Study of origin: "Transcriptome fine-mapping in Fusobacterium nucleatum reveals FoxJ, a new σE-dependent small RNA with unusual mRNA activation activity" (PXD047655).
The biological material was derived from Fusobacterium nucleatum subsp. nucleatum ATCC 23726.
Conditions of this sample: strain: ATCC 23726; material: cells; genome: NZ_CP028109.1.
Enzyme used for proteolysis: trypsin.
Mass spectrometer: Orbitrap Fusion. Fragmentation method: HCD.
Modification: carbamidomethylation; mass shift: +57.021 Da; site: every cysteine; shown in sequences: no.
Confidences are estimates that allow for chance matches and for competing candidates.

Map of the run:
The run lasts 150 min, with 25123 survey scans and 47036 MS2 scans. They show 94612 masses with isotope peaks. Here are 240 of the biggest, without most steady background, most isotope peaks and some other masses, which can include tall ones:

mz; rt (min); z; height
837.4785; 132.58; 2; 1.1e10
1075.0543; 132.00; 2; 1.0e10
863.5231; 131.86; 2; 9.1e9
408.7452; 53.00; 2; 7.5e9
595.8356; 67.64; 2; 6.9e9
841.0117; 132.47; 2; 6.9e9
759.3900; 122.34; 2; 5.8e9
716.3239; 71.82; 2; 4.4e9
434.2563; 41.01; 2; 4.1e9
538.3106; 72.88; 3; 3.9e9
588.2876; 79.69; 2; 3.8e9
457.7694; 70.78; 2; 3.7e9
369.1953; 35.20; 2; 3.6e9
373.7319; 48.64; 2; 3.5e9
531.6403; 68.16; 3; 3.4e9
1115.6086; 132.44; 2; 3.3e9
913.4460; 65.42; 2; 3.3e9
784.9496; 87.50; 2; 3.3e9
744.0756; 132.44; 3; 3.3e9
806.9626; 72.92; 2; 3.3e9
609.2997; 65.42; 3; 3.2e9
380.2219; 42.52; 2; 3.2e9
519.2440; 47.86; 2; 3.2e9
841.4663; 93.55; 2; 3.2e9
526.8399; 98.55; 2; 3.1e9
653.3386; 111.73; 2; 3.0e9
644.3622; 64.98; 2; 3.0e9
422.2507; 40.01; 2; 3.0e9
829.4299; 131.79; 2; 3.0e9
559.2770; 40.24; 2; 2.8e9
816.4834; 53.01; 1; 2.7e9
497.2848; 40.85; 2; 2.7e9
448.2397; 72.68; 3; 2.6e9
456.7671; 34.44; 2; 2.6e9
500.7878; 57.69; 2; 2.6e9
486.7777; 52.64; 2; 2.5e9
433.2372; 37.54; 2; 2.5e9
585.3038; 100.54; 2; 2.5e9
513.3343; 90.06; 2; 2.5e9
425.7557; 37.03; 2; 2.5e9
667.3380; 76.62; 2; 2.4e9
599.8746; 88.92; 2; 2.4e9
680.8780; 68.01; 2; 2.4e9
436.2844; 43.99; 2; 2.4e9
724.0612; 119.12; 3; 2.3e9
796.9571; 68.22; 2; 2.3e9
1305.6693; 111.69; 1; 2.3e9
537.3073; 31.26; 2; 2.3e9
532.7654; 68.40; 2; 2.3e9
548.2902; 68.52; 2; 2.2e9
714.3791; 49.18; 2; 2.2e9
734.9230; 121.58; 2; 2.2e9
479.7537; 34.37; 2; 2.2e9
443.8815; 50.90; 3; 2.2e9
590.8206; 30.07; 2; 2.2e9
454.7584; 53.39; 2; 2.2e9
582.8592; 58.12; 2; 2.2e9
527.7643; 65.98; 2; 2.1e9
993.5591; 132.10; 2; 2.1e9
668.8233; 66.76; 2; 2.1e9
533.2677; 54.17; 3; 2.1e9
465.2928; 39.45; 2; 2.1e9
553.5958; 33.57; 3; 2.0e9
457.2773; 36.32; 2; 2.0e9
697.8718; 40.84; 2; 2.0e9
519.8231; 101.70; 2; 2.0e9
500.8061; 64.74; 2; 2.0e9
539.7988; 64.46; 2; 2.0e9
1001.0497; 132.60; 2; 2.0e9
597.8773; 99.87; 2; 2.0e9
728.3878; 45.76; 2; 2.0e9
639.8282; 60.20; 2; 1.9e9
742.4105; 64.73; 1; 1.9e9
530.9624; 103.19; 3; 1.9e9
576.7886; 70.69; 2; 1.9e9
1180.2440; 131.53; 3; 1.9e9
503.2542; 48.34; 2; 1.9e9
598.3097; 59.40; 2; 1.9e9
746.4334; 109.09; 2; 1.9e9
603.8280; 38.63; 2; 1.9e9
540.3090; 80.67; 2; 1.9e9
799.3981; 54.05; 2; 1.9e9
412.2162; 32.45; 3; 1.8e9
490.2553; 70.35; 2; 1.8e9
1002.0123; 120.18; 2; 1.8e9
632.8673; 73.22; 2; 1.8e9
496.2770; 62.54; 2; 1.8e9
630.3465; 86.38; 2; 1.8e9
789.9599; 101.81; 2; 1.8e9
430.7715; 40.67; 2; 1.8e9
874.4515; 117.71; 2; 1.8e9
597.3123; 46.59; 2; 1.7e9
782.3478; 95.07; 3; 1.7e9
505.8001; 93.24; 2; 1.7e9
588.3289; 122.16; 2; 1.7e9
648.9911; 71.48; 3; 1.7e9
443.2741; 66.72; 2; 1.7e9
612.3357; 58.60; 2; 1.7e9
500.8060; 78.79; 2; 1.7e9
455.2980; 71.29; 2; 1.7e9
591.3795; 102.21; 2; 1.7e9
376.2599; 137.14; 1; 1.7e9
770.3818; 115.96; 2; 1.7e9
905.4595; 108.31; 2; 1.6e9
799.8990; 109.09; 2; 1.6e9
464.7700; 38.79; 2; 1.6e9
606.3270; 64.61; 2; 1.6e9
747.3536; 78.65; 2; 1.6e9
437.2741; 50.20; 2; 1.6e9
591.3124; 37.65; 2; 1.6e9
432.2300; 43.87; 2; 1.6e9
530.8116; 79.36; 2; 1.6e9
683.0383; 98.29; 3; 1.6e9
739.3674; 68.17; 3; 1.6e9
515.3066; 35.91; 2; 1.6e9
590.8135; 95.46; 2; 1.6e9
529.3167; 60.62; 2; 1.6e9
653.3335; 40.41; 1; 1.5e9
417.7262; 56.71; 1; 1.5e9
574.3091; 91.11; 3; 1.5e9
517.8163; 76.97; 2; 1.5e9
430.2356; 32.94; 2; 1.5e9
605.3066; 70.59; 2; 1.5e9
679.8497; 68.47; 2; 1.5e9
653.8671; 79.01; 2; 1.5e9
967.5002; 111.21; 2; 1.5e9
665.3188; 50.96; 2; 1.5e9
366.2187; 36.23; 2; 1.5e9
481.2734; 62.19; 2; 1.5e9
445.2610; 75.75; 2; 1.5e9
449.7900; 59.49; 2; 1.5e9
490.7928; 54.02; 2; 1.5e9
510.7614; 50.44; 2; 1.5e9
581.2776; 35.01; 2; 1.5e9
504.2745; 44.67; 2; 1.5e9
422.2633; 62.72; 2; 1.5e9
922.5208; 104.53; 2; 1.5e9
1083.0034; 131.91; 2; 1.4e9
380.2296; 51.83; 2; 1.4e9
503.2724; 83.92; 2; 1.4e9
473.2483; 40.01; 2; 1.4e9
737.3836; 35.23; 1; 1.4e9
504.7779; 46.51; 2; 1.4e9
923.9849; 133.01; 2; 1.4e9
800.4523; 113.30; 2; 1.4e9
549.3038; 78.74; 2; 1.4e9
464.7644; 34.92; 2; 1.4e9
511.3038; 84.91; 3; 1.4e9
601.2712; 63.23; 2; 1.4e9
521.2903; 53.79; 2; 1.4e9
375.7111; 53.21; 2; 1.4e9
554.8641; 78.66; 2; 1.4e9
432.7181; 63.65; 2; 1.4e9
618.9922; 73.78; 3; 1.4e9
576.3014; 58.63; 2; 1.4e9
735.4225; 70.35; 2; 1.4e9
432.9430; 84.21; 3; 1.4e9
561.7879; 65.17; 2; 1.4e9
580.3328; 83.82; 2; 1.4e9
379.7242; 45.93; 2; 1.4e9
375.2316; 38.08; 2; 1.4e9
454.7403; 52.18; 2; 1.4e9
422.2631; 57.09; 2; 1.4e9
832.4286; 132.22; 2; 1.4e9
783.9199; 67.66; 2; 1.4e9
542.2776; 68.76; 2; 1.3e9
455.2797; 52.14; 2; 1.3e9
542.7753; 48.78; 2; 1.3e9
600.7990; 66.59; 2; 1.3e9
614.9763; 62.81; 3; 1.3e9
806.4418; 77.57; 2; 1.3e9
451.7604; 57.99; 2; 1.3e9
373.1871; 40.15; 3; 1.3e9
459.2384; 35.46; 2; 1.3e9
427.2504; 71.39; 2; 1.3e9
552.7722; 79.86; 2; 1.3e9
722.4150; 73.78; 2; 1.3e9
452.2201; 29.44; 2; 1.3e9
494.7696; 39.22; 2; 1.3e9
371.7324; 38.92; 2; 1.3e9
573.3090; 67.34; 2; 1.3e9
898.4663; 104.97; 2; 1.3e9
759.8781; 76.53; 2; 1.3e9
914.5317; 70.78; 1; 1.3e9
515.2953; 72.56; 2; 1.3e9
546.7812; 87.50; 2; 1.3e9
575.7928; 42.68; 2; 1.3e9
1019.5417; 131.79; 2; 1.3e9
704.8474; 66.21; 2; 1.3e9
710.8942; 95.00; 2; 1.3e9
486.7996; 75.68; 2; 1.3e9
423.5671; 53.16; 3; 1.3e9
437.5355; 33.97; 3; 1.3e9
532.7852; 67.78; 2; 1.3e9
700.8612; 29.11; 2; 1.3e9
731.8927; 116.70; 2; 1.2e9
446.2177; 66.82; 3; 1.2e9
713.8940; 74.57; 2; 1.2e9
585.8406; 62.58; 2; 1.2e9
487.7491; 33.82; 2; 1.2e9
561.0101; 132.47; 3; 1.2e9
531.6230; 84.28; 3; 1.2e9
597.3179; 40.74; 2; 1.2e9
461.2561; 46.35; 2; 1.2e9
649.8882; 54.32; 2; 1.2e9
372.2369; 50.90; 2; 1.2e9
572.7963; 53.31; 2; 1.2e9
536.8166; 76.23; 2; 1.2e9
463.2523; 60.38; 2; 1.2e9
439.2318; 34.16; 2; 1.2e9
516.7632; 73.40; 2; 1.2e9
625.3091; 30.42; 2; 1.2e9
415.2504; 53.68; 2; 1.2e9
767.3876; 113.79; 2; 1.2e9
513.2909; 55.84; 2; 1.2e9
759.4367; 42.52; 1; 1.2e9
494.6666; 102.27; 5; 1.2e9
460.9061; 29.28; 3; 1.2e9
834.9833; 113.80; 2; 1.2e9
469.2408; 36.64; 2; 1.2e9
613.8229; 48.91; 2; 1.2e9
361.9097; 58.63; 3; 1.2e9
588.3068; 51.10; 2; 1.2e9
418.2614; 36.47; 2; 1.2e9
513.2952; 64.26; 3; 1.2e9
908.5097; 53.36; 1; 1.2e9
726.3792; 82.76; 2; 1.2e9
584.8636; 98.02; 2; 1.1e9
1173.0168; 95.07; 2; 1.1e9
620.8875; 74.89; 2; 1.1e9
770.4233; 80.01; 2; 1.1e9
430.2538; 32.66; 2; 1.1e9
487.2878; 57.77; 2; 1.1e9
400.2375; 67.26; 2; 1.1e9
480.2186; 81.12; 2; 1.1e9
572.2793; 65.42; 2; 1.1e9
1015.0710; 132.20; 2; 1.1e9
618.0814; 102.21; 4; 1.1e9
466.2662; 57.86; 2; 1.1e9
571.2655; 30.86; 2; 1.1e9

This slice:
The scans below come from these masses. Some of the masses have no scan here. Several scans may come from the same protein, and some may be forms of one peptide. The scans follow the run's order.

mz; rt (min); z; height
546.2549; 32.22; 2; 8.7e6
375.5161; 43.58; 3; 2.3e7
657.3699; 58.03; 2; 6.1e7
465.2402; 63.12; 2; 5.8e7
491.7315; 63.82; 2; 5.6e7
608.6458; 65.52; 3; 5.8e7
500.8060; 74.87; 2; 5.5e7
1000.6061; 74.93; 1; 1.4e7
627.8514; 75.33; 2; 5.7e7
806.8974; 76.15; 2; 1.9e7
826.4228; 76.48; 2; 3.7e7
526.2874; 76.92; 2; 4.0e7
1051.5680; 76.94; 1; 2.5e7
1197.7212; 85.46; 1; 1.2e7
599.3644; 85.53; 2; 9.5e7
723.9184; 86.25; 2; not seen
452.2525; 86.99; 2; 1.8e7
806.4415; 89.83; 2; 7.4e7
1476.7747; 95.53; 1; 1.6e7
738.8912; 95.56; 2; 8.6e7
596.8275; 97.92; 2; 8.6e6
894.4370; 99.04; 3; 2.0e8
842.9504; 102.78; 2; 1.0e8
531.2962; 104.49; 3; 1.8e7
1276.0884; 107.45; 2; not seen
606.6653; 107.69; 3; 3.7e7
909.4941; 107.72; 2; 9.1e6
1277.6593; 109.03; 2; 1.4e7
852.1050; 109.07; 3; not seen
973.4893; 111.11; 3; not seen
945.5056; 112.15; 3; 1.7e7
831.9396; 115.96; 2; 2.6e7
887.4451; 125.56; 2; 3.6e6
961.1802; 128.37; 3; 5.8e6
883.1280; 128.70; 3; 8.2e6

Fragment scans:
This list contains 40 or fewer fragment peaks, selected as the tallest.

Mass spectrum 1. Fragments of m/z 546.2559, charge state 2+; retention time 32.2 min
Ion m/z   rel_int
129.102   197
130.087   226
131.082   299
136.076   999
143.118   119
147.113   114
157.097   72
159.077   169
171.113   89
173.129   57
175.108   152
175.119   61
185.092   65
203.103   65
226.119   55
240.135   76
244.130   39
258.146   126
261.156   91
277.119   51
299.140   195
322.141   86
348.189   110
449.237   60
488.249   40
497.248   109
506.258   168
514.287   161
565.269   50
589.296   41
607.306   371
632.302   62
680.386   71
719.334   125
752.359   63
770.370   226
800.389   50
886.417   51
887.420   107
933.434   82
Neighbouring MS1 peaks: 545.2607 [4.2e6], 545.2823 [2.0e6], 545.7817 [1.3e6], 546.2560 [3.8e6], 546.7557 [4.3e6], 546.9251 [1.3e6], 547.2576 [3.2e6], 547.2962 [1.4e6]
Fragment matches: imm Y 136.076; y6 607.306; a2 131.082; y7 770.370; y1-NH3 130.087; y1-H2O 129.102; b2 159.077; y5 506.258; y1 147.113; y3 348.189; y2 261.156; b3 322.141; y8 933.434; y7-H2O 752.359; y4 449.237; y6-H2O 589.296; y5-H2O 488.249; y2-NH3 244.130
Interpretation: SAYYTGTSNK
Confidence: high

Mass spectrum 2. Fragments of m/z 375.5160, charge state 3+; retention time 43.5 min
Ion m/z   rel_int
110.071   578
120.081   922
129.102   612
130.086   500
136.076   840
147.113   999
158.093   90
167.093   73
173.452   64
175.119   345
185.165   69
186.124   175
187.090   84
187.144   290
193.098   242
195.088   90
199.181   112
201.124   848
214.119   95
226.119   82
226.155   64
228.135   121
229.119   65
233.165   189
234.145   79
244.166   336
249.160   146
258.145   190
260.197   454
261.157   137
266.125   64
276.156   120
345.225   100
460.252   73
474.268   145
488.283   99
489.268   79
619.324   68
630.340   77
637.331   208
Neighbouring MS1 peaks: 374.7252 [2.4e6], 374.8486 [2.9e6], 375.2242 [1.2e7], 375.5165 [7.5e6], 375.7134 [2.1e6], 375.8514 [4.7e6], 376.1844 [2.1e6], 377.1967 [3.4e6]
Fragment matches: none
Interpretation: no reliable match

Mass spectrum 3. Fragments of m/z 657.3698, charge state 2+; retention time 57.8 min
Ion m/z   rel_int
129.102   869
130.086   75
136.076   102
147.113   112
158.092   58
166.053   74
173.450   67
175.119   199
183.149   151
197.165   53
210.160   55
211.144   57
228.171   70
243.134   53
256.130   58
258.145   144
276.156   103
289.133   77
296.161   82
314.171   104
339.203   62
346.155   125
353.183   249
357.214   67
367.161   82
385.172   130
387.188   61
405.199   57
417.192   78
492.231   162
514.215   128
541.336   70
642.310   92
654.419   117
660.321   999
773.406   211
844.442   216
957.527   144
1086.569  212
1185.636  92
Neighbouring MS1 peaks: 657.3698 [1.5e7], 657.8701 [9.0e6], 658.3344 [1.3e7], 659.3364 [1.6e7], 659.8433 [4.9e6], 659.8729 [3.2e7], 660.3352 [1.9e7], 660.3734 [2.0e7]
Fragment matches: y6 660.321; y1-H2O 129.102; y8 844.442; y10 1086.569; y7 773.406; y4 492.231; y2-H2O 258.145; y9 957.527; int PASE 385.172; int PASEE 514.215; b6 654.419; y1 147.113; int ELA 314.171; y2 276.156; y6-H2O 642.310; y11 1185.636; int ELA-H2O 296.161; y1-NH3 130.086; b5 541.336; b2 228.171; b3 357.214; b3-H2O 339.203; y3-H2O 387.188; int PAS 256.130; b2-NH3 211.144; y3 405.199; b2-H2O 210.160; int EL 243.134
Interpretation: KVELALPASEEK
Confidence: high

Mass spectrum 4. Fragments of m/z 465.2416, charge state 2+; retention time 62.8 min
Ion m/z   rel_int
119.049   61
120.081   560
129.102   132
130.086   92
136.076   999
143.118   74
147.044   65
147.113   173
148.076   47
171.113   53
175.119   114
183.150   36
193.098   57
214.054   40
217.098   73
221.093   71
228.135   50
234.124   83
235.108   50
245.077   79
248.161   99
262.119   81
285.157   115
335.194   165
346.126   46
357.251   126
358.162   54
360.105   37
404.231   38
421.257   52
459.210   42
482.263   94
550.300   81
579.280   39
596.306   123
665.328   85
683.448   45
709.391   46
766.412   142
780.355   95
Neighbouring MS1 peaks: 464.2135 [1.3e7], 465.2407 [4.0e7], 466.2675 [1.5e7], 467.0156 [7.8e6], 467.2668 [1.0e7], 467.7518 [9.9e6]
Fragment matches: imm Y 136.076; imm F 120.081; y1 147.113; y3 335.194; y7 766.412; y1-H2O 129.102; y5 596.306; int GIN 285.157; y2 248.161; y4 482.263; y1-NH3 130.086; int NF-CO 234.124; int NF 262.119; int GI-CO 143.118; int FS-H2O 217.098; b2 221.093; a2 193.098; int GI 171.113; int IN 228.135; int FS 235.108; y6 709.391; y5-NH3 579.280
Interpretation: YGINFSTK
Confidence: high
Likely also present: FDDEFVR, charge 2, m/z 464.21; its peaks: y1 175.119; y3 421.257; y4 550.300; y5 665.328; y6 780.355

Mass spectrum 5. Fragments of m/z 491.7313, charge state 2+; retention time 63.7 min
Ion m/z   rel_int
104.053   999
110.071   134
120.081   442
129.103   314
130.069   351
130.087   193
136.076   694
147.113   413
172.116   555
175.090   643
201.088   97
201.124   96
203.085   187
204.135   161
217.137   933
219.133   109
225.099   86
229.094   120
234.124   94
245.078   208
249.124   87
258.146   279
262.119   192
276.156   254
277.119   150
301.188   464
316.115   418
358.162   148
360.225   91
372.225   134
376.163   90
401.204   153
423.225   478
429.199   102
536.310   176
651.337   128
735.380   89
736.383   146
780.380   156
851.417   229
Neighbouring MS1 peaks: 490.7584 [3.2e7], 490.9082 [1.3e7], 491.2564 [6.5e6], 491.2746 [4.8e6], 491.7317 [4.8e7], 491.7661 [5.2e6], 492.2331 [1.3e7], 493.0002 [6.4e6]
Fragment matches: imm M 104.053; a2 175.090; y3 423.225; imm F 120.081; int AED 316.115; y1 147.113; y1-H2O 129.103; y2-H2O 258.146; y2 276.156; y7 851.417; int ED 245.078; y1-NH3 130.087; b2 203.085; y4 536.310; y6 780.380; int FE 277.119; int EDI 358.162; y5 651.337; int AEDI 429.199; int AE 201.088; int FE-CO 249.124
Interpretation: MAEDIFEK
Confidence: high

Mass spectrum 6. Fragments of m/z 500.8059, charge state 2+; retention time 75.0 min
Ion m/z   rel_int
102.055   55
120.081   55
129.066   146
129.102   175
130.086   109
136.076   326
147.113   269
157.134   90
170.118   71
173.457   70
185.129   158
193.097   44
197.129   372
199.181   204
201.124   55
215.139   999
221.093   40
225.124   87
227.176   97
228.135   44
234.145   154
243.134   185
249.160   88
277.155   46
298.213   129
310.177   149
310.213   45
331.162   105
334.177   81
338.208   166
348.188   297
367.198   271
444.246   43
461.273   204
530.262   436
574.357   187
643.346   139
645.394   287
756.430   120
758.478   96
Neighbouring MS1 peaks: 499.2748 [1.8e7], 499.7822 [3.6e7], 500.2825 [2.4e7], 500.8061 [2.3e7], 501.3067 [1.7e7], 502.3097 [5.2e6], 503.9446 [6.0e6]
Fragment matches: a2 215.139; y3 348.188; y6 645.394; y1 147.113; y4 461.273; int II-CO 199.181; y5 574.357; b2 243.134; y1-H2O 129.102; b3-H2O 338.208; int IA 185.129; y2 234.145; int IIA 298.213; y1-NH3 130.086; y3-NH3 331.162; int II 227.176; y7 758.478; int IA-CO 157.134; b2-H2O 225.124; a1 102.055; int IN 228.135; y4-NH3 444.246
Interpretation: EIIALINSK
Confidence: high
Likely also present: EILIYGYK, charge 2, m/z 499.78; its peaks: y2 310.177; y3 367.198; y4 530.262; y5 643.346; y6 756.430

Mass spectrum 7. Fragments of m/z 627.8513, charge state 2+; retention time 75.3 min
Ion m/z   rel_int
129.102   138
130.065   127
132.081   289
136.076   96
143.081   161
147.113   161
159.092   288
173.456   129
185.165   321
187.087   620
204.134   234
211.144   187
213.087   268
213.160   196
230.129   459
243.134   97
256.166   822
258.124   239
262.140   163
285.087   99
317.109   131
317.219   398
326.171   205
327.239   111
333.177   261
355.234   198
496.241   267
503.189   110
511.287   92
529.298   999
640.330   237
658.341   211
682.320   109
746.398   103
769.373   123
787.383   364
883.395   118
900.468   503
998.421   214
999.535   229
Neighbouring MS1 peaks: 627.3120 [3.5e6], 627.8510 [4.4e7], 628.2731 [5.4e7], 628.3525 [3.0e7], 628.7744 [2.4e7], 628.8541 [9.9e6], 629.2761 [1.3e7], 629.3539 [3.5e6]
Fragment matches: y5 529.298; b3 256.166; y8 900.468; y3 317.219; y7 787.383; int IV-CO 185.165; int PD 213.087; y6-H2O 640.330; y2 204.134; y9 999.535; y6 658.341; int PDL 326.171; b4 355.234; int IV 213.160; y1 147.113; b2 143.081; y1-H2O 129.102; y7-H2O 769.373; a4 327.239; int IE 243.134; y5-H2O 511.287
Interpretation: AAIVIEEPDLGK
Confidence: high
Likely also present: AWDSNWYADK, charge 2, m/z 628.27; its peaks: b2 258.124; y2 262.140; y3 333.177; y4 496.241; y5 682.320; y7 883.395; y8 998.421

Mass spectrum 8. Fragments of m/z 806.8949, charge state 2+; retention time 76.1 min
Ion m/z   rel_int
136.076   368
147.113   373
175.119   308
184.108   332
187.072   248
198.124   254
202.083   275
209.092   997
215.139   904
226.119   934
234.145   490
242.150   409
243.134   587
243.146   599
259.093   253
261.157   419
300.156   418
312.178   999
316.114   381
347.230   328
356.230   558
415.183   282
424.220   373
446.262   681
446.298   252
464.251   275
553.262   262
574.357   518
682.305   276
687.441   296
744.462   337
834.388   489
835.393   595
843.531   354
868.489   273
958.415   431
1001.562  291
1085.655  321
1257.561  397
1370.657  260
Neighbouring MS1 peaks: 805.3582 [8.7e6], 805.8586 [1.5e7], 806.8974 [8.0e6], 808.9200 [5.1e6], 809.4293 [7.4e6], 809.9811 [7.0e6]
Fragment matches: b2-NH3 226.119; b2 243.146; b3 356.230; y7 958.415; y2 261.157; int IDA 300.156; y10 1257.561; y3 424.220; y1 147.113; imm Y 136.076; y5 682.305; y4 553.262; y11 1370.657
Interpretation: NKIDAIFEEEYNK
Confidence: high
Likely also present: EILQQNAELQVISK, charge 2, m/z 806.95; its peaks: y2 234.145; b2 243.134; y3 347.230; y4 446.298; y5 574.357; y6 687.441; y9 1001.562

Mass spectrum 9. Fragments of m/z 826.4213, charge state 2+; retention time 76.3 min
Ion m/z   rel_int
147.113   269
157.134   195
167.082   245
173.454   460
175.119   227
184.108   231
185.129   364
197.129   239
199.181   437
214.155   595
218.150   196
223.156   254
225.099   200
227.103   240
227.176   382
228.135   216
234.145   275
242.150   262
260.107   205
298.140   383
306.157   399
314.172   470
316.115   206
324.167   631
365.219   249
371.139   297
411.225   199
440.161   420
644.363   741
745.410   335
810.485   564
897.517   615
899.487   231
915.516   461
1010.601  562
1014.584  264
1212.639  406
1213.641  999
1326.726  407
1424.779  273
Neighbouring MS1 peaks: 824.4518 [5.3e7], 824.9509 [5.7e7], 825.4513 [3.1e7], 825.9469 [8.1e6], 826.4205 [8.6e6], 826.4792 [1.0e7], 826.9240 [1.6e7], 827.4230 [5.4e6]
Fragment matches: y6 644.363; int EAI 314.172; y9 915.516; int PEA 298.140; y7 745.410; b3-NH3 371.139; y2 234.145; y1 147.113; y10 1014.584; b2 260.107; int PEAI 411.225
Interpretation: QMQSYVGITPEAISK
Confidence: high
Likely also present: IIAEDVLSPEIKPAR, charge 2, m/z 825.98; its peaks: y1 175.119; b2 227.176; y7 810.485; y8 897.517; y9 1010.601; y13 1424.779

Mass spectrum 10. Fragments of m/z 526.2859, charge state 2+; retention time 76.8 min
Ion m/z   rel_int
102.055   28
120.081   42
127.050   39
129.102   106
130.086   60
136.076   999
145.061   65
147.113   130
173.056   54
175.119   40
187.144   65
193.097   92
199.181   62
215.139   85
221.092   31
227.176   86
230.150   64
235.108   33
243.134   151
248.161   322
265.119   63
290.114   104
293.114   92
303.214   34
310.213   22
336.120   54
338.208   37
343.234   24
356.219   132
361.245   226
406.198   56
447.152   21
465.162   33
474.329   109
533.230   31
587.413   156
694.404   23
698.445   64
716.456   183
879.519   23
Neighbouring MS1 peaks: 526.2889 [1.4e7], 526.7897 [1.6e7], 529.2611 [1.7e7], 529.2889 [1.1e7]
Fragment matches: imm Y 136.076; y2 248.161; y3 361.245; y6 716.456; y5 587.413; int EL 243.134; int ELI 356.219; y1 147.113; y4 474.329; y1-H2O 129.102; int YE 293.114; int GY-CO 193.097; int LI 227.176; int IT 215.139; a2 145.061; int IT-CO 187.144; y2-H2O 230.150; y6-H2O 698.445; int YE-CO 265.119; int LI-CO 199.181; y1-NH3 130.086; int YEL 406.198; b2 173.056; b3 336.120; int ELI-H2O 338.208; b4 465.162; int GY 221.092; imm E 102.055; y3-H2O 343.234; y7 879.519; b4-H2O 447.152
Interpretation: DGYELIITK
Confidence: high

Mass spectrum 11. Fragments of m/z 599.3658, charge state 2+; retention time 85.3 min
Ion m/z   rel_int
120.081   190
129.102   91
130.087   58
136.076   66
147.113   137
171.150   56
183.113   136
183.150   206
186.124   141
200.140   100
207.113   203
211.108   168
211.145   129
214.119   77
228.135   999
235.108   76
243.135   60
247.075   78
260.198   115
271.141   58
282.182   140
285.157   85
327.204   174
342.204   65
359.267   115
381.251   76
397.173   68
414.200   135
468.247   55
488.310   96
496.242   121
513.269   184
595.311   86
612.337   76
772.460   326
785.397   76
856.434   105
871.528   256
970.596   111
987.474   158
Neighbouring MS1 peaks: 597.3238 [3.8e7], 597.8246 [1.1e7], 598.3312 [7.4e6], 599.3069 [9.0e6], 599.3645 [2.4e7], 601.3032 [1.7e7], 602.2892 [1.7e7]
Fragment matches: b2 228.135; y7 772.460; y8 871.528; b3 327.204; b2-NH3 211.108; int NV-CO 186.124; y1 147.113; int GNLE 414.200; y3 359.267; y2 260.198; y9 970.596; a2 200.140; y4 488.310; y1-H2O 129.102; int GNL 285.157; int NV 214.119; int LEV 342.204; int LE 243.135; y1-NH3 130.087; int VGN 271.141
Interpretation: INVVGNLEVIK
Confidence: high

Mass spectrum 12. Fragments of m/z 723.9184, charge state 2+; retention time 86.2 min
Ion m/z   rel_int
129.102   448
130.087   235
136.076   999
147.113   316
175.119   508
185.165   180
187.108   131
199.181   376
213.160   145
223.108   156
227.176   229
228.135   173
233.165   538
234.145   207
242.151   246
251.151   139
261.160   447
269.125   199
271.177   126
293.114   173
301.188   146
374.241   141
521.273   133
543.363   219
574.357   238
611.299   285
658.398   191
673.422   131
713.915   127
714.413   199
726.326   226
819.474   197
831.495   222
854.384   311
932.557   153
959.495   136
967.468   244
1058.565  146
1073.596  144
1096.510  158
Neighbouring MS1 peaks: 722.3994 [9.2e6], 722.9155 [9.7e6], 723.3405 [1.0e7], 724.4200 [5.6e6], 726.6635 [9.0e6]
Fragment matches: a2 233.165; y1-H2O 129.102; b2 261.160; y1 147.113; y5 574.357; y1-NH3 130.087; y8 831.495; b10 1073.596; b3 374.241; y6 673.422
Interpretation: LFINQSAVSIQVK
Confidence: high
Likely also present: ERVQLFEGVVIR, charge 2, m/z 722.92; its peaks: y1 175.119; y5 543.363; y7 819.474; y8 932.557; b8 959.495; b9 1058.565

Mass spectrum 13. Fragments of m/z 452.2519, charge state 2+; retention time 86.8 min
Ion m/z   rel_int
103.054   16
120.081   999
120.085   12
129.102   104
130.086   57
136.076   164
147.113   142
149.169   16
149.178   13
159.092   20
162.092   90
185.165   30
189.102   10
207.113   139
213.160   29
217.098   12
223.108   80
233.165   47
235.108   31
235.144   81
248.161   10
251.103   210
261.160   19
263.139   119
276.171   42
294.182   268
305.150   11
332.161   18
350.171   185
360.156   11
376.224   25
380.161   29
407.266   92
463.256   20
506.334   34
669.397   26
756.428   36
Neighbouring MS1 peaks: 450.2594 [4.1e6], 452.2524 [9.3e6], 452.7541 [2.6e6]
Fragment matches: imm F 120.081; y2 294.182; int SY 251.103; int SYV 350.171; imm Y 136.076; y1 147.113; a2 207.113; int YV 263.139; y1-H2O 129.102; y3 407.266; int YV-CO 235.144; int SY-CO 223.108; y1-NH3 130.086; int IF-CO 233.165; y2-H2O 276.171; y6 756.428; y4 506.334; b2 235.108; int VI-CO 185.165; b3-H2O 380.161; int VI 213.160; y5 669.397; int YVI 376.224; int SYVI 463.256; int IF 261.160; int SYV-H2O 332.161; b2-H2O 217.098
Interpretation: FSYVIFK
Confidence: high

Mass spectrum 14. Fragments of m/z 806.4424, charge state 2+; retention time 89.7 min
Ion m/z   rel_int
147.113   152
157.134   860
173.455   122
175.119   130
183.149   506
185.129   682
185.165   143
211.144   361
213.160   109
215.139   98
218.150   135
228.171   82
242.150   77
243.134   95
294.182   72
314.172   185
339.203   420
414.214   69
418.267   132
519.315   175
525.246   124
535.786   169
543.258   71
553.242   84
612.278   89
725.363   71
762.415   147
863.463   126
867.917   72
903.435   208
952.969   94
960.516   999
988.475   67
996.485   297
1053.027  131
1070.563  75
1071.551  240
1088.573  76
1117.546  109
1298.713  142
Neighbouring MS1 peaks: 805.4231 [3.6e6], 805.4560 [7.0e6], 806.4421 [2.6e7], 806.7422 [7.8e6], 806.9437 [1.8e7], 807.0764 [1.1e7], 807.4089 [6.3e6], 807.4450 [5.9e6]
Fragment matches: y9 960.516; a2 157.134; b2 185.129; int PI-CO 183.149; int PIQ 339.203; int PI 211.144; y10-NH3 1071.551; b3 314.172; y5 519.315; y10-H2O 2+ 535.786; y1 147.113; y7 762.415; y12 1298.713; y2 218.150; y4 418.267; y8 863.463; int LE-CO 215.139; int LE 243.134; int IQ 242.150; y10 1088.573; y10-H2O 1070.563; int PTGWT 543.258
Interpretation: ALEPIQPTGWTSIAK
Confidence: high

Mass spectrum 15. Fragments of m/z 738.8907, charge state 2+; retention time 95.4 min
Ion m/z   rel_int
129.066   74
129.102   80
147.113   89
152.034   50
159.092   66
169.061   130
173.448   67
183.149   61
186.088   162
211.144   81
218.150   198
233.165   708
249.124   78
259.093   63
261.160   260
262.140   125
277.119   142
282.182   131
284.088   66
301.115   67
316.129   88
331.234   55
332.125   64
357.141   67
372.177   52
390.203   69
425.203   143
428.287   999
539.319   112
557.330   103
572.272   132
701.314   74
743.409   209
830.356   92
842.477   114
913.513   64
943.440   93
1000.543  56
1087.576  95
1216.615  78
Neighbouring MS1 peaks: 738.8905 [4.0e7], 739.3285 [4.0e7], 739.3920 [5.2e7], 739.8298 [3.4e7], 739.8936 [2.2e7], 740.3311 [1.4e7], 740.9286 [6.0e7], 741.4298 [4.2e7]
Fragment matches: y4 428.287; a2 233.165; b2 261.160; y6 743.409; y2 218.150; int FE 277.119; int PLA 282.182; y7 842.477; y5-H2O 539.319; y5 557.330; y10 1087.576; y1 147.113; int WE 316.129; int PL 211.144; y1-H2O 129.102; y11 1216.615; int FE-CO 249.124; b3 390.203; imm W 159.092; y8 913.513; int PL-CO 183.149; y9 1000.543; y3 331.234
Interpretation: LFESSAVWEPLAK
Confidence: high
Likely also present: GQDSFIEEFYDK, charge 2, m/z 739.33; its peaks: b2 186.088; y2 262.140; b3 301.115; y3 425.203; y4 572.272; y5 701.314; y6 830.356; y7 943.440

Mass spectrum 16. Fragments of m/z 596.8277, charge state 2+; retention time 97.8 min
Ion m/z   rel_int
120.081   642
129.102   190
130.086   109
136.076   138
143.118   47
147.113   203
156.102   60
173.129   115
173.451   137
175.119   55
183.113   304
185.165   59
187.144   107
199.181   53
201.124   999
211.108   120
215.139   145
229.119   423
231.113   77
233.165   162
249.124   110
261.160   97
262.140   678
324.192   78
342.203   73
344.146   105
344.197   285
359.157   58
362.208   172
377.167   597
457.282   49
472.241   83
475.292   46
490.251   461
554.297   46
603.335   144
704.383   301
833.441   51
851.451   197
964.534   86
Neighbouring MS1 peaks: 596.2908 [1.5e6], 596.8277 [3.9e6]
Fragment matches: a2 201.124; y2 262.140; imm F 120.081; y3 377.167; y4 490.251; b2 229.119; y6 704.383; int LFT-H2O 344.197; y1 147.113; y7 851.451; y1-H2O 129.102; int LFT 362.208; int LF-CO 233.165; int TI 215.139; y5 603.335; b2-H2O 211.108; int FT 249.124; y1-NH3 130.086; int TI-CO 187.144; int LN(deam)D 344.146; int LF 261.160; y8 964.534; y4-H2O 472.241; b3-H2O 324.192; int FT-H2O 231.113; b3 342.203; y3-H2O 359.157; y7-H2O 833.441; int LFTI 475.292
Interpretation: EVLFTILN(deam)DK
Confidence: high

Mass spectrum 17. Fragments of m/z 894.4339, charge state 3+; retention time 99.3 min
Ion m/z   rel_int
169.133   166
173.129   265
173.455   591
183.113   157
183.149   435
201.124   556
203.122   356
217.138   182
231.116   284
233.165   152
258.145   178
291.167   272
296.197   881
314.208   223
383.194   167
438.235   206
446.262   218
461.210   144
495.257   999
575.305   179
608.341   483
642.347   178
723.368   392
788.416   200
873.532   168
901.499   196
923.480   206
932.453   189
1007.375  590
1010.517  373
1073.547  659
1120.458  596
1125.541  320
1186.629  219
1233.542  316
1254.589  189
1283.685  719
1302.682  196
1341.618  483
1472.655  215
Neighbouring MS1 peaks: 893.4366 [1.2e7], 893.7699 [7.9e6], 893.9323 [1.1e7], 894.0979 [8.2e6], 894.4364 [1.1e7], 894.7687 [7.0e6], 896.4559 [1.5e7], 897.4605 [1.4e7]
Fragment matches: y12 1283.685; y10 1073.547; b10 1120.458; b9 1007.375; b11 1233.542; y11 1186.629; y4 446.262; y7 788.416; y8 901.499; y5 575.305; y2-H2O 258.145; y12 2+ 642.347; int PIGD 383.194
Interpretation: KDESCGSNELIYPIGDLNVEGIEK as its M+2 isotope
Confidence: fairly high

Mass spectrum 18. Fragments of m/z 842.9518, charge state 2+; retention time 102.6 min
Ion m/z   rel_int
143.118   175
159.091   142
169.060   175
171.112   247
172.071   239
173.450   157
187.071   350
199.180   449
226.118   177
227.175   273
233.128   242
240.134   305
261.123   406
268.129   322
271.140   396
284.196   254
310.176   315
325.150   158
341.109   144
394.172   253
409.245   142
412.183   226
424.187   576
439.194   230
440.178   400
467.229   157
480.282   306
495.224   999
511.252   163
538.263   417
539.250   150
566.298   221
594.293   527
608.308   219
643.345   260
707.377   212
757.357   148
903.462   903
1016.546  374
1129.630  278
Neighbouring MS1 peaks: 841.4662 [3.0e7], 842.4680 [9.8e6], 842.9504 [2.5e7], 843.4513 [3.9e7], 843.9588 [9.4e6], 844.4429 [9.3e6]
Fragment matches: int PYYA 495.224; y7 903.462; int PYY 424.187; int PYYAV 594.293; b6-H2O 538.263; b5-NH3 440.178; int VGN 271.140; y8 1016.546; b2 187.071; b3-H2O 268.129; y2 310.176; y4 480.282; y9 1129.630; y5 643.345; b5-H2O 439.194; b2-H2O 169.060; b4-H2O 325.150; b6-NH3 539.250; int PYYAVY 757.357; y3 409.245
Interpretation: EGVGNVILPYYAVYK
Confidence: high

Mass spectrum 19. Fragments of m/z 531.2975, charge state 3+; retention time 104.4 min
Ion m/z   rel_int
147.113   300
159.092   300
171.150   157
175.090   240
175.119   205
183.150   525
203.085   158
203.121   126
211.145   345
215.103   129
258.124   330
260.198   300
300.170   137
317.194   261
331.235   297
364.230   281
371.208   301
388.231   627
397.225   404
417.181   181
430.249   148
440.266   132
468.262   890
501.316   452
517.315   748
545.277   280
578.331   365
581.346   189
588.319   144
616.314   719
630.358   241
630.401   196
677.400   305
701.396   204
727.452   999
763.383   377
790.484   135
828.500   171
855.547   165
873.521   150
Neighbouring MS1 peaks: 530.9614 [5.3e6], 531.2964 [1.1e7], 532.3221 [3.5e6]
Fragment matches: none
Interpretation: not identified
Seems to contain ions of: VVLHEVLTAELAAAR, charge 3, m/z 531.31; its peaks: y1 175.119; y3 317.194; y4 388.231; y5 501.316; b5 578.331; y6 630.358; b6 677.400; y7 701.396; b7 790.484

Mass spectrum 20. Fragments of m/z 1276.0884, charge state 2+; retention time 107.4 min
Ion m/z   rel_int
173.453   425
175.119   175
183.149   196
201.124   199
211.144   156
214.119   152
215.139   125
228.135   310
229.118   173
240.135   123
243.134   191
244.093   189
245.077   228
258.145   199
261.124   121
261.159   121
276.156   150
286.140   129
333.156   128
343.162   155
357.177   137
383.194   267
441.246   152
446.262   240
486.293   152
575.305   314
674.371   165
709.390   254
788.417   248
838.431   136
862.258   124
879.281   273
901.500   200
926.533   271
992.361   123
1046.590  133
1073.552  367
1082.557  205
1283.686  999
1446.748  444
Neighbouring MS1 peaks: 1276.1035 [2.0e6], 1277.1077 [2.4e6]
Fragment matches: y12 1283.686; y13 1446.748; y10 1073.552; y5 575.305; int LN 228.135; b8 879.281; int PIGD 383.194; y7 788.417; y4 446.262; b2 245.077; y8 901.500; int DL-CO 201.124; y2-H2O 258.145; int PI-CO 183.149; int EL 243.134; int NE 244.093; int DL 229.118; y6 674.371; int PI 211.144; int DLN 343.162; int NV 214.119; y2 276.156; int NEL 357.177; int IGD 286.140; int EL-CO 215.139; b8-NH3 862.258; b9 992.361; int YP 261.124
Interpretation: DESCGSNELIYPIGDLNVEGIEK
Confidence: fairly high

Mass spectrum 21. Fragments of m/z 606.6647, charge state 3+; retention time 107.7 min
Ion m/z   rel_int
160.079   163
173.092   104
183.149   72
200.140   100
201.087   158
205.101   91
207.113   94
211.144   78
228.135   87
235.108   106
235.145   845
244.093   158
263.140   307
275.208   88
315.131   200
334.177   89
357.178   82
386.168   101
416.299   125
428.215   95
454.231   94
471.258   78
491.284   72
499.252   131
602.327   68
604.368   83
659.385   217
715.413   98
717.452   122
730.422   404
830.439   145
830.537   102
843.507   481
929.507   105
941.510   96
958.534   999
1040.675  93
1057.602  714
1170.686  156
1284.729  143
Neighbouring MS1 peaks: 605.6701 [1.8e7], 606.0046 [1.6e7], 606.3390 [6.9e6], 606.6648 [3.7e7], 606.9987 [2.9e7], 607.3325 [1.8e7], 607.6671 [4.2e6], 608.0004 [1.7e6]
Fragment matches: y8 958.534; a2 235.145; y9 1057.602; y7 843.507; y6 730.422; b2 263.140; y5 659.385; int AEN 315.131; int AE 201.087; int EN 244.093; y10 1170.686; y11 1284.729; y3 416.299; int YA 235.108; int AE-CO 173.092; int AAEN 386.168; y3-NH3 2+ 200.140; y8-NH3 941.510; int AENL 428.215; int YA-CO 207.113; b3 334.177; int NL 228.135; int ENL 357.178; y8-NH3 2+ 471.258
Interpretation: VYAAENLVDLANELRK
Confidence: high

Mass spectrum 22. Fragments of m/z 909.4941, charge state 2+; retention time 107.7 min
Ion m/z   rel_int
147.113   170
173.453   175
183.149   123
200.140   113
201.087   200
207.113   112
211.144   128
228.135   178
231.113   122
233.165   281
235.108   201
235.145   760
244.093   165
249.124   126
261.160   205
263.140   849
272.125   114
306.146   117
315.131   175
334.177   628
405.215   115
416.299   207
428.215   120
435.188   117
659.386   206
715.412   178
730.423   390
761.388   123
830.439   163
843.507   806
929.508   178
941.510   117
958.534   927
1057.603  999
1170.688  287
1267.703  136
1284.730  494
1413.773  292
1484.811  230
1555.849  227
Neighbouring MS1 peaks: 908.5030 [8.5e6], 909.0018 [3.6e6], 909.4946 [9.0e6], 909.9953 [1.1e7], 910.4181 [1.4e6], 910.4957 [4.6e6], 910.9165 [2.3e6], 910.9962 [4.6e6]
The same neutral mass as scan 21, at another charge and at about the same time. Shared peaks include scan 21's y3, y5, y6, y7, y8, y9, y10 and y11.
Fragment matches: y9 1057.603; y8 958.534; b2 263.140; y7 843.507; a2 235.145; b3 334.177; y11 1284.730; y6 730.423; y12 1413.773; y10 1170.688; y13 1484.811; y14 1555.849; y3 416.299; y5 659.386; int YA 235.108; int AE 201.087; int NL 228.135; int AEN 315.131; y1 147.113; int EN 244.093; y11-NH3 1267.703; b7 761.388; int AENL 428.215; int YAAE 435.188; y8-NH3 941.510; int YAA 306.146; b4 405.215; int AAE 272.125; int NL-CO 200.140; int YA-CO 207.113
Interpretation: VYAAENLVDLANELRK
Confidence: high

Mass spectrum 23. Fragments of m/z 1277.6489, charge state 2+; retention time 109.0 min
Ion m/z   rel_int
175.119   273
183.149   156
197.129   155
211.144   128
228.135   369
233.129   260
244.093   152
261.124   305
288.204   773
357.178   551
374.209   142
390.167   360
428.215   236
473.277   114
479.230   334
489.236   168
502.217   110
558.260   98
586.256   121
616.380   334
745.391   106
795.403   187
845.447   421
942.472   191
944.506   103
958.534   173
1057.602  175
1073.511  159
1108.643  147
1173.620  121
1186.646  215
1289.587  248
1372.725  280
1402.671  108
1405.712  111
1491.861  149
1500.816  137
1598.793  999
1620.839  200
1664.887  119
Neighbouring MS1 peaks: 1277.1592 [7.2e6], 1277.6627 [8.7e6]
Fragment matches: b3 357.178; y7 845.447; b2 228.135; y5 616.380; y11 1372.725; y1 175.119; int NELA 428.215; y10 1186.646; y9 1057.602; y8 958.534; y12 1500.816
Interpretation: INELAFSDYKWEVLNDNLITR as its M+1 isotope
Confidence: high

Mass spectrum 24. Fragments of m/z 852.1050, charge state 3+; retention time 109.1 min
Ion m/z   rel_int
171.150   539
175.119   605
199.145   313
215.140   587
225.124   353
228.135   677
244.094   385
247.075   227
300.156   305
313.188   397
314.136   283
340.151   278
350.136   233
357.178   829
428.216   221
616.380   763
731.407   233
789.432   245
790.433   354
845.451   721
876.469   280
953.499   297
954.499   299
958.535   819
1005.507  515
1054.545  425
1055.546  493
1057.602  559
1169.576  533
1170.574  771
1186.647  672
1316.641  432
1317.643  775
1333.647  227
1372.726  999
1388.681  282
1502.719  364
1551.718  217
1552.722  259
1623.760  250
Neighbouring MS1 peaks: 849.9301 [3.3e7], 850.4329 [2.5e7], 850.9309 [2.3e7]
Fragment matches: y11 1372.726; b3 357.178; y8 958.535; y5 616.380; y7 845.451; b2 228.135; y10 1186.647; y1 175.119; y9 1057.602; b3-NH3 340.151; y6 731.407; int FSD 350.136; int NELA 428.216
Interpretation: INELAFSDYKWEVLNDNLITR as its M+1 isotope
Confidence: high

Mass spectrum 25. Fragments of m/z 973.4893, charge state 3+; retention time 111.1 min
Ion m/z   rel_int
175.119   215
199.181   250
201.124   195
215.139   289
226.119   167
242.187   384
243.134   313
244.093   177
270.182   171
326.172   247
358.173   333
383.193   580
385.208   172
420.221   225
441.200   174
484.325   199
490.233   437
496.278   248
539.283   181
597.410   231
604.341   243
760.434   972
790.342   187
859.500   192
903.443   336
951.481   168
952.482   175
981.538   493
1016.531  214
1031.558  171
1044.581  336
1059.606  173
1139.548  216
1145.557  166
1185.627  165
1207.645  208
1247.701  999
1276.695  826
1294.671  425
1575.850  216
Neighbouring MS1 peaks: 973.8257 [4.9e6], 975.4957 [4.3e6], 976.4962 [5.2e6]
Fragment matches: y8 760.434; y13 1294.671; y11 1044.581; b4 358.173; y6 604.341; y4 420.221; b12-H2O 1139.548; y16 1575.850; y1 175.119; y21 2+ 1016.531; y12 1207.645; y9 859.500
Interpretation: GSNVIMIGDGVNDAPALSYANVGVALGSTR
Confidence: fairly high

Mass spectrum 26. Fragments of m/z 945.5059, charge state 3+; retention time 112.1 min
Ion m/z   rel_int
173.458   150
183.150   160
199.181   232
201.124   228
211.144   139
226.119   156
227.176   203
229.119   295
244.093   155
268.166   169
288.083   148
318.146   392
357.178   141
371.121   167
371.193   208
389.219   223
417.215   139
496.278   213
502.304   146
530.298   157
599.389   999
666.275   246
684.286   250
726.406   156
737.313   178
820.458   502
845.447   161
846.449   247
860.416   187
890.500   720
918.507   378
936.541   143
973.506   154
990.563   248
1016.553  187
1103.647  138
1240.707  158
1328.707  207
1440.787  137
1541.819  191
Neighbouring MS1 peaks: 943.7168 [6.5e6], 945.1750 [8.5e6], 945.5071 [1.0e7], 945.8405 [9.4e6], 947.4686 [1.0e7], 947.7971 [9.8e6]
Fragment matches: y5 599.389; b3 318.146; a4 389.219; y11 1328.707; y13 1541.819; b10 1016.553; b5 530.298; a5 502.304; b4 417.215
Interpretation: GPYVLISSQAYLNVEDIEKDPIITR as its M+1 isotope
Confidence: fairly high

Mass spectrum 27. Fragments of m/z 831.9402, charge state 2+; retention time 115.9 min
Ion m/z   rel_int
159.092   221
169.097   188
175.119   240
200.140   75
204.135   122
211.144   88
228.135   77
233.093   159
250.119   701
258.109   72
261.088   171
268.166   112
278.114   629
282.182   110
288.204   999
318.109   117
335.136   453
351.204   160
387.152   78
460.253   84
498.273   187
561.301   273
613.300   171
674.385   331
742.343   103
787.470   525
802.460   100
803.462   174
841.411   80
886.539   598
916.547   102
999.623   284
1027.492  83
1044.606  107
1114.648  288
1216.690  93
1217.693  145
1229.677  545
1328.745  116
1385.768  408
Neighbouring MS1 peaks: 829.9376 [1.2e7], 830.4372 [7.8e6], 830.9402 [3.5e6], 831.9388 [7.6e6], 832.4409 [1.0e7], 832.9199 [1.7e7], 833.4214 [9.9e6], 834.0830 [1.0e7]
Fragment matches: y2 288.204; a2 250.119; b2 278.114; y8 886.539; y11 1229.677; y7 787.470; b3 335.136; y13 1385.768; y6 674.385; y10 1114.648; y9 999.623; y5 561.301; y1 175.119; b2-NH3 261.088; b3-NH3 318.109; y12 1328.745; y4 460.253; int GVDD 387.152
Interpretation: NYGVDDIVLLTGDLR
Confidence: high

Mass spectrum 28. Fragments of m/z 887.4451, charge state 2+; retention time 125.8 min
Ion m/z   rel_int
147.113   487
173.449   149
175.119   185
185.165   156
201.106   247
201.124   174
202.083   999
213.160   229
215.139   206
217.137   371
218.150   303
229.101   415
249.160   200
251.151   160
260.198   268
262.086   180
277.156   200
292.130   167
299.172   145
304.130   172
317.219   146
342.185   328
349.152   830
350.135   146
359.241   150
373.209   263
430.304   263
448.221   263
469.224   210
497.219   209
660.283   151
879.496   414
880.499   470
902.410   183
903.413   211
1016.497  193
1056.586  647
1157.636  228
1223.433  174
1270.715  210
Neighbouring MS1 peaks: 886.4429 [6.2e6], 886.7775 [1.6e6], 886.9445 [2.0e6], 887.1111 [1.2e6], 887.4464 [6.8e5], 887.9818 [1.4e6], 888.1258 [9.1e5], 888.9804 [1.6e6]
Fragment matches: y1 147.113; y2 218.150; b7 isotope 903.413; a4 469.224; b4 497.219; b7 902.410; y2-NH3 201.124; b5 660.283; y3 317.219
Interpretation: MDLHYLEIFYEVAK as its M+3 isotope
Confidence: fairly high

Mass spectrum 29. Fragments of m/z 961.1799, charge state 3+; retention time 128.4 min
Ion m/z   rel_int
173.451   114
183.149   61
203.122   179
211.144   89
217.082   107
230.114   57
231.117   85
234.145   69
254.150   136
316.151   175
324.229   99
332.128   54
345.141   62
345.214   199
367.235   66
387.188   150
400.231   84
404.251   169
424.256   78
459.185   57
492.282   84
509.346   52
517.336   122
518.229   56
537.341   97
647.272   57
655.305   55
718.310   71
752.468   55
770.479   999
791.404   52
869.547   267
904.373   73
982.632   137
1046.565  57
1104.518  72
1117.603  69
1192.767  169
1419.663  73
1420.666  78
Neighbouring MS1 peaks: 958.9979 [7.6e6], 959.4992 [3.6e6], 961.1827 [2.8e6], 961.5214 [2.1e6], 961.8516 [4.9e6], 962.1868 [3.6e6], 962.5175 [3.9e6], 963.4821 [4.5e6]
Fragment matches: y8 770.479; y9 869.547; b3 316.151; y12 1192.767; y4 404.251; b4 387.188; y10 982.632; int VPG 254.150; y5 517.336; b2 217.082; int PLL 324.229; int PGVIGL 537.341; int PL 211.144; int PGVIG 424.256; b9 904.373; b7 718.310; y2 234.145; int LVPG 367.235; int TQD 345.141; int PL-CO 183.149; int TQ 230.114; b6 647.272; int TQDN 459.185; b5 518.229; y8-H2O 752.468; int AME 332.128
Interpretation: TDVAMEAADITITQDNPLLVPGVIGLSK
Confidence: high

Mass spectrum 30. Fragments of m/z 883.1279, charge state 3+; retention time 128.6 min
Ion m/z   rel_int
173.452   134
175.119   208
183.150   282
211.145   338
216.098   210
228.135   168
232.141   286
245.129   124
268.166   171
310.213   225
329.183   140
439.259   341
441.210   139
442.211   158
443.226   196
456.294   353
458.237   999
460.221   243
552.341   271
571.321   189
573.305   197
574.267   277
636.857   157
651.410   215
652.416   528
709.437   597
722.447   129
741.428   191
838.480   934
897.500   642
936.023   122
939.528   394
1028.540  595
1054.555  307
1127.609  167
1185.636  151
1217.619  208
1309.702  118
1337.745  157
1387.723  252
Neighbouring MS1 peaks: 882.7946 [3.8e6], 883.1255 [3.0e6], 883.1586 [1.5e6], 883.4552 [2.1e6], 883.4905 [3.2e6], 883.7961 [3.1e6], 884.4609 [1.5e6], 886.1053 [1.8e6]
Fragment matches: y4 458.237; y8 838.480; y19-NH3 2+ 1028.540; y9 939.528; int IP 211.145; y10 1054.555; y2 232.141; int IP-CO 183.150; b5 574.267; y13 1387.723; int TLNM 460.221; b2 216.098; y11 1217.619; y1 175.119; int PFTNI 573.305; b4 443.226; y7 741.428; y5 571.321; int PGL 268.166; int LN 228.135; b3 329.183; y4-NH3 441.210; int PF 245.129
Interpretation: NTLNMIPFTNIGLYDTPGLIPEGR as its M+1 isotope
Confidence: fairly high

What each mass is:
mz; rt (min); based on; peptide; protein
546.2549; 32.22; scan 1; SAYYTGTSNK; von Willebrand factor type A domain protein (D5RAI5)
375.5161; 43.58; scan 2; unlabelled; -
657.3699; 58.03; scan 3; KVELALPASEEK; Uncharacterized protein (D5R9W8)
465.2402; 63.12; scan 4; YGINFSTK; Transcriptional regulator, LysR family (D5REA1)
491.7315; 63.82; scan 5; MAEDIFEK; Transcriptional regulator, LysR family (D5REA1)
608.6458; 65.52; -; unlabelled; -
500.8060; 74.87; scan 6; EIIALINSK; Uncharacterized protein (D5R9W8)
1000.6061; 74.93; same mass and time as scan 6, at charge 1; EIIALINSK; Uncharacterized protein (D5R9W8)
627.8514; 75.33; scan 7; AAIVIEEPDLGK; Uncharacterized protein (D5R9W8)
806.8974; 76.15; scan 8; NKIDAIFEEEYNK; von Willebrand factor type A domain protein (D5RAI5)
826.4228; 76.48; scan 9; QMQSYVGITPEAISK; Efflux transporter, RND family, MFP subunit (D5REV8)
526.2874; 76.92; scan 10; DGYELIITK; Transcriptional regulator, LysR family (D5REA1)
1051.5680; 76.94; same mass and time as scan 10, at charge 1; DGYELIITK; Transcriptional regulator, LysR family (D5REA1)
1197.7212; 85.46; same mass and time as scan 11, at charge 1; INVVGNLEVIK; Transcriptional regulator, LysR family (D5REA1)
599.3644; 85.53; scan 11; INVVGNLEVIK; Transcriptional regulator, LysR family (D5REA1)
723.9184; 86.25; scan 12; LFINQSAVSIQVK; Transcriptional regulator, LysR family (D5REA1)
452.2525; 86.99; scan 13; FSYVIFK; von Willebrand factor type A domain protein (D5RAI5)
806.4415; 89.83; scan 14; ALEPIQPTGWTSIAK; von Willebrand factor type A domain protein (D5RAI5)
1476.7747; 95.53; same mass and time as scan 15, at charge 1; LFESSAVWEPLAK; Efflux transporter, RND family, MFP subunit (D5REV8)
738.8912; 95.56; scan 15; LFESSAVWEPLAK; Efflux transporter, RND family, MFP subunit (D5REV8)
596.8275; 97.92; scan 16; EVLFTILN(deam)DK; Efflux transporter, RND family, MFP subunit (D5REV8)
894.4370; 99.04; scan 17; KDESCGSNELIYPIGDLNVEGIEK as its M+2 isotope; von Willebrand factor type A domain protein (D5RAI5)
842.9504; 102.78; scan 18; EGVGNVILPYYAVYK; Transcriptional regulator, LysR family (D5REA1)
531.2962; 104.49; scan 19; unlabelled; -
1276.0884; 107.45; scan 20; DESCGSNELIYPIGDLNVEGIEK; von Willebrand factor type A domain protein (D5RAI5)
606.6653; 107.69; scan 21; VYAAENLVDLANELRK; Uncharacterized protein (D5R9W8)
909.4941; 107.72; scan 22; VYAAENLVDLANELRK; Uncharacterized protein (D5R9W8)
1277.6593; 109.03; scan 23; INELAFSDYKWEVLNDNLITR as its M+1 isotope; von Willebrand factor type A domain protein (D5RAI5)
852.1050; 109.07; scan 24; INELAFSDYKWEVLNDNLITR as its M+1 isotope; von Willebrand factor type A domain protein (D5RAI5)
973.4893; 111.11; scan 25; GSNVIMIGDGVNDAPALSYANVGVALGSTR; Heavy metal translocating P-type ATPase (D5RD38)
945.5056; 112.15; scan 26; GPYVLISSQAYLNVEDIEKDPIITR as its M+1 isotope; Transcriptional regulator, LysR family (D5REA1)
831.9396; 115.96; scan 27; NYGVDDIVLLTGDLR; Heavy metal translocating P-type ATPase (D5RD38)
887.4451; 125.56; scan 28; MDLHYLEIFYEVAK as its M+3 isotope; a variant or close relative of Transcriptional regulator, LysR family (D5REA1)
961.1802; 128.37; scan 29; TDVAMEAADITITQDNPLLVPGVIGLSK; Heavy metal translocating P-type ATPase (D5RD38)
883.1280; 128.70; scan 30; NTLNMIPFTNIGLYDTPGLIPEGR as its M+1 isotope; yqeH

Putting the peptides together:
- Scans 1, 8, 13, 14, 17, 20, 23 and 24: 7 peptides of von Willebrand factor type A domain protein (HMPREF0397_0220, D5RAI5). These scans cover residues 153-159, 235-273, 366-386, 453-465 and 498-507 of its 530 residues.
- Scans 3, 6, 7, 21 and 22: 4 peptides of Uncharacterized protein (HMPREF0397_0003, D5R9W8). These scans cover residues 23-31, 131-142, 206-221 and 295-306 of its 329 residues.
- Scans 4, 5, 10, 11, 12, 18, 26 and 28: 8 peptides of Transcriptional regulator, LysR family (HMPREF0397_1536, D5REA1) or of its close relatives.
- Scans 9, 15 and 16: 3 peptides of Efflux transporter, RND family, MFP subunit (HMPREF0397_1743, D5REV8). These scans cover residues 59-71 and 205-229 of its 370 residues.
- Scans 25, 27 and 29: 3 peptides of Heavy metal translocating P-type ATPase (HMPREF0397_1123, D5RD38). These scans cover residues 569-583 and 618-675 of its 735 residues.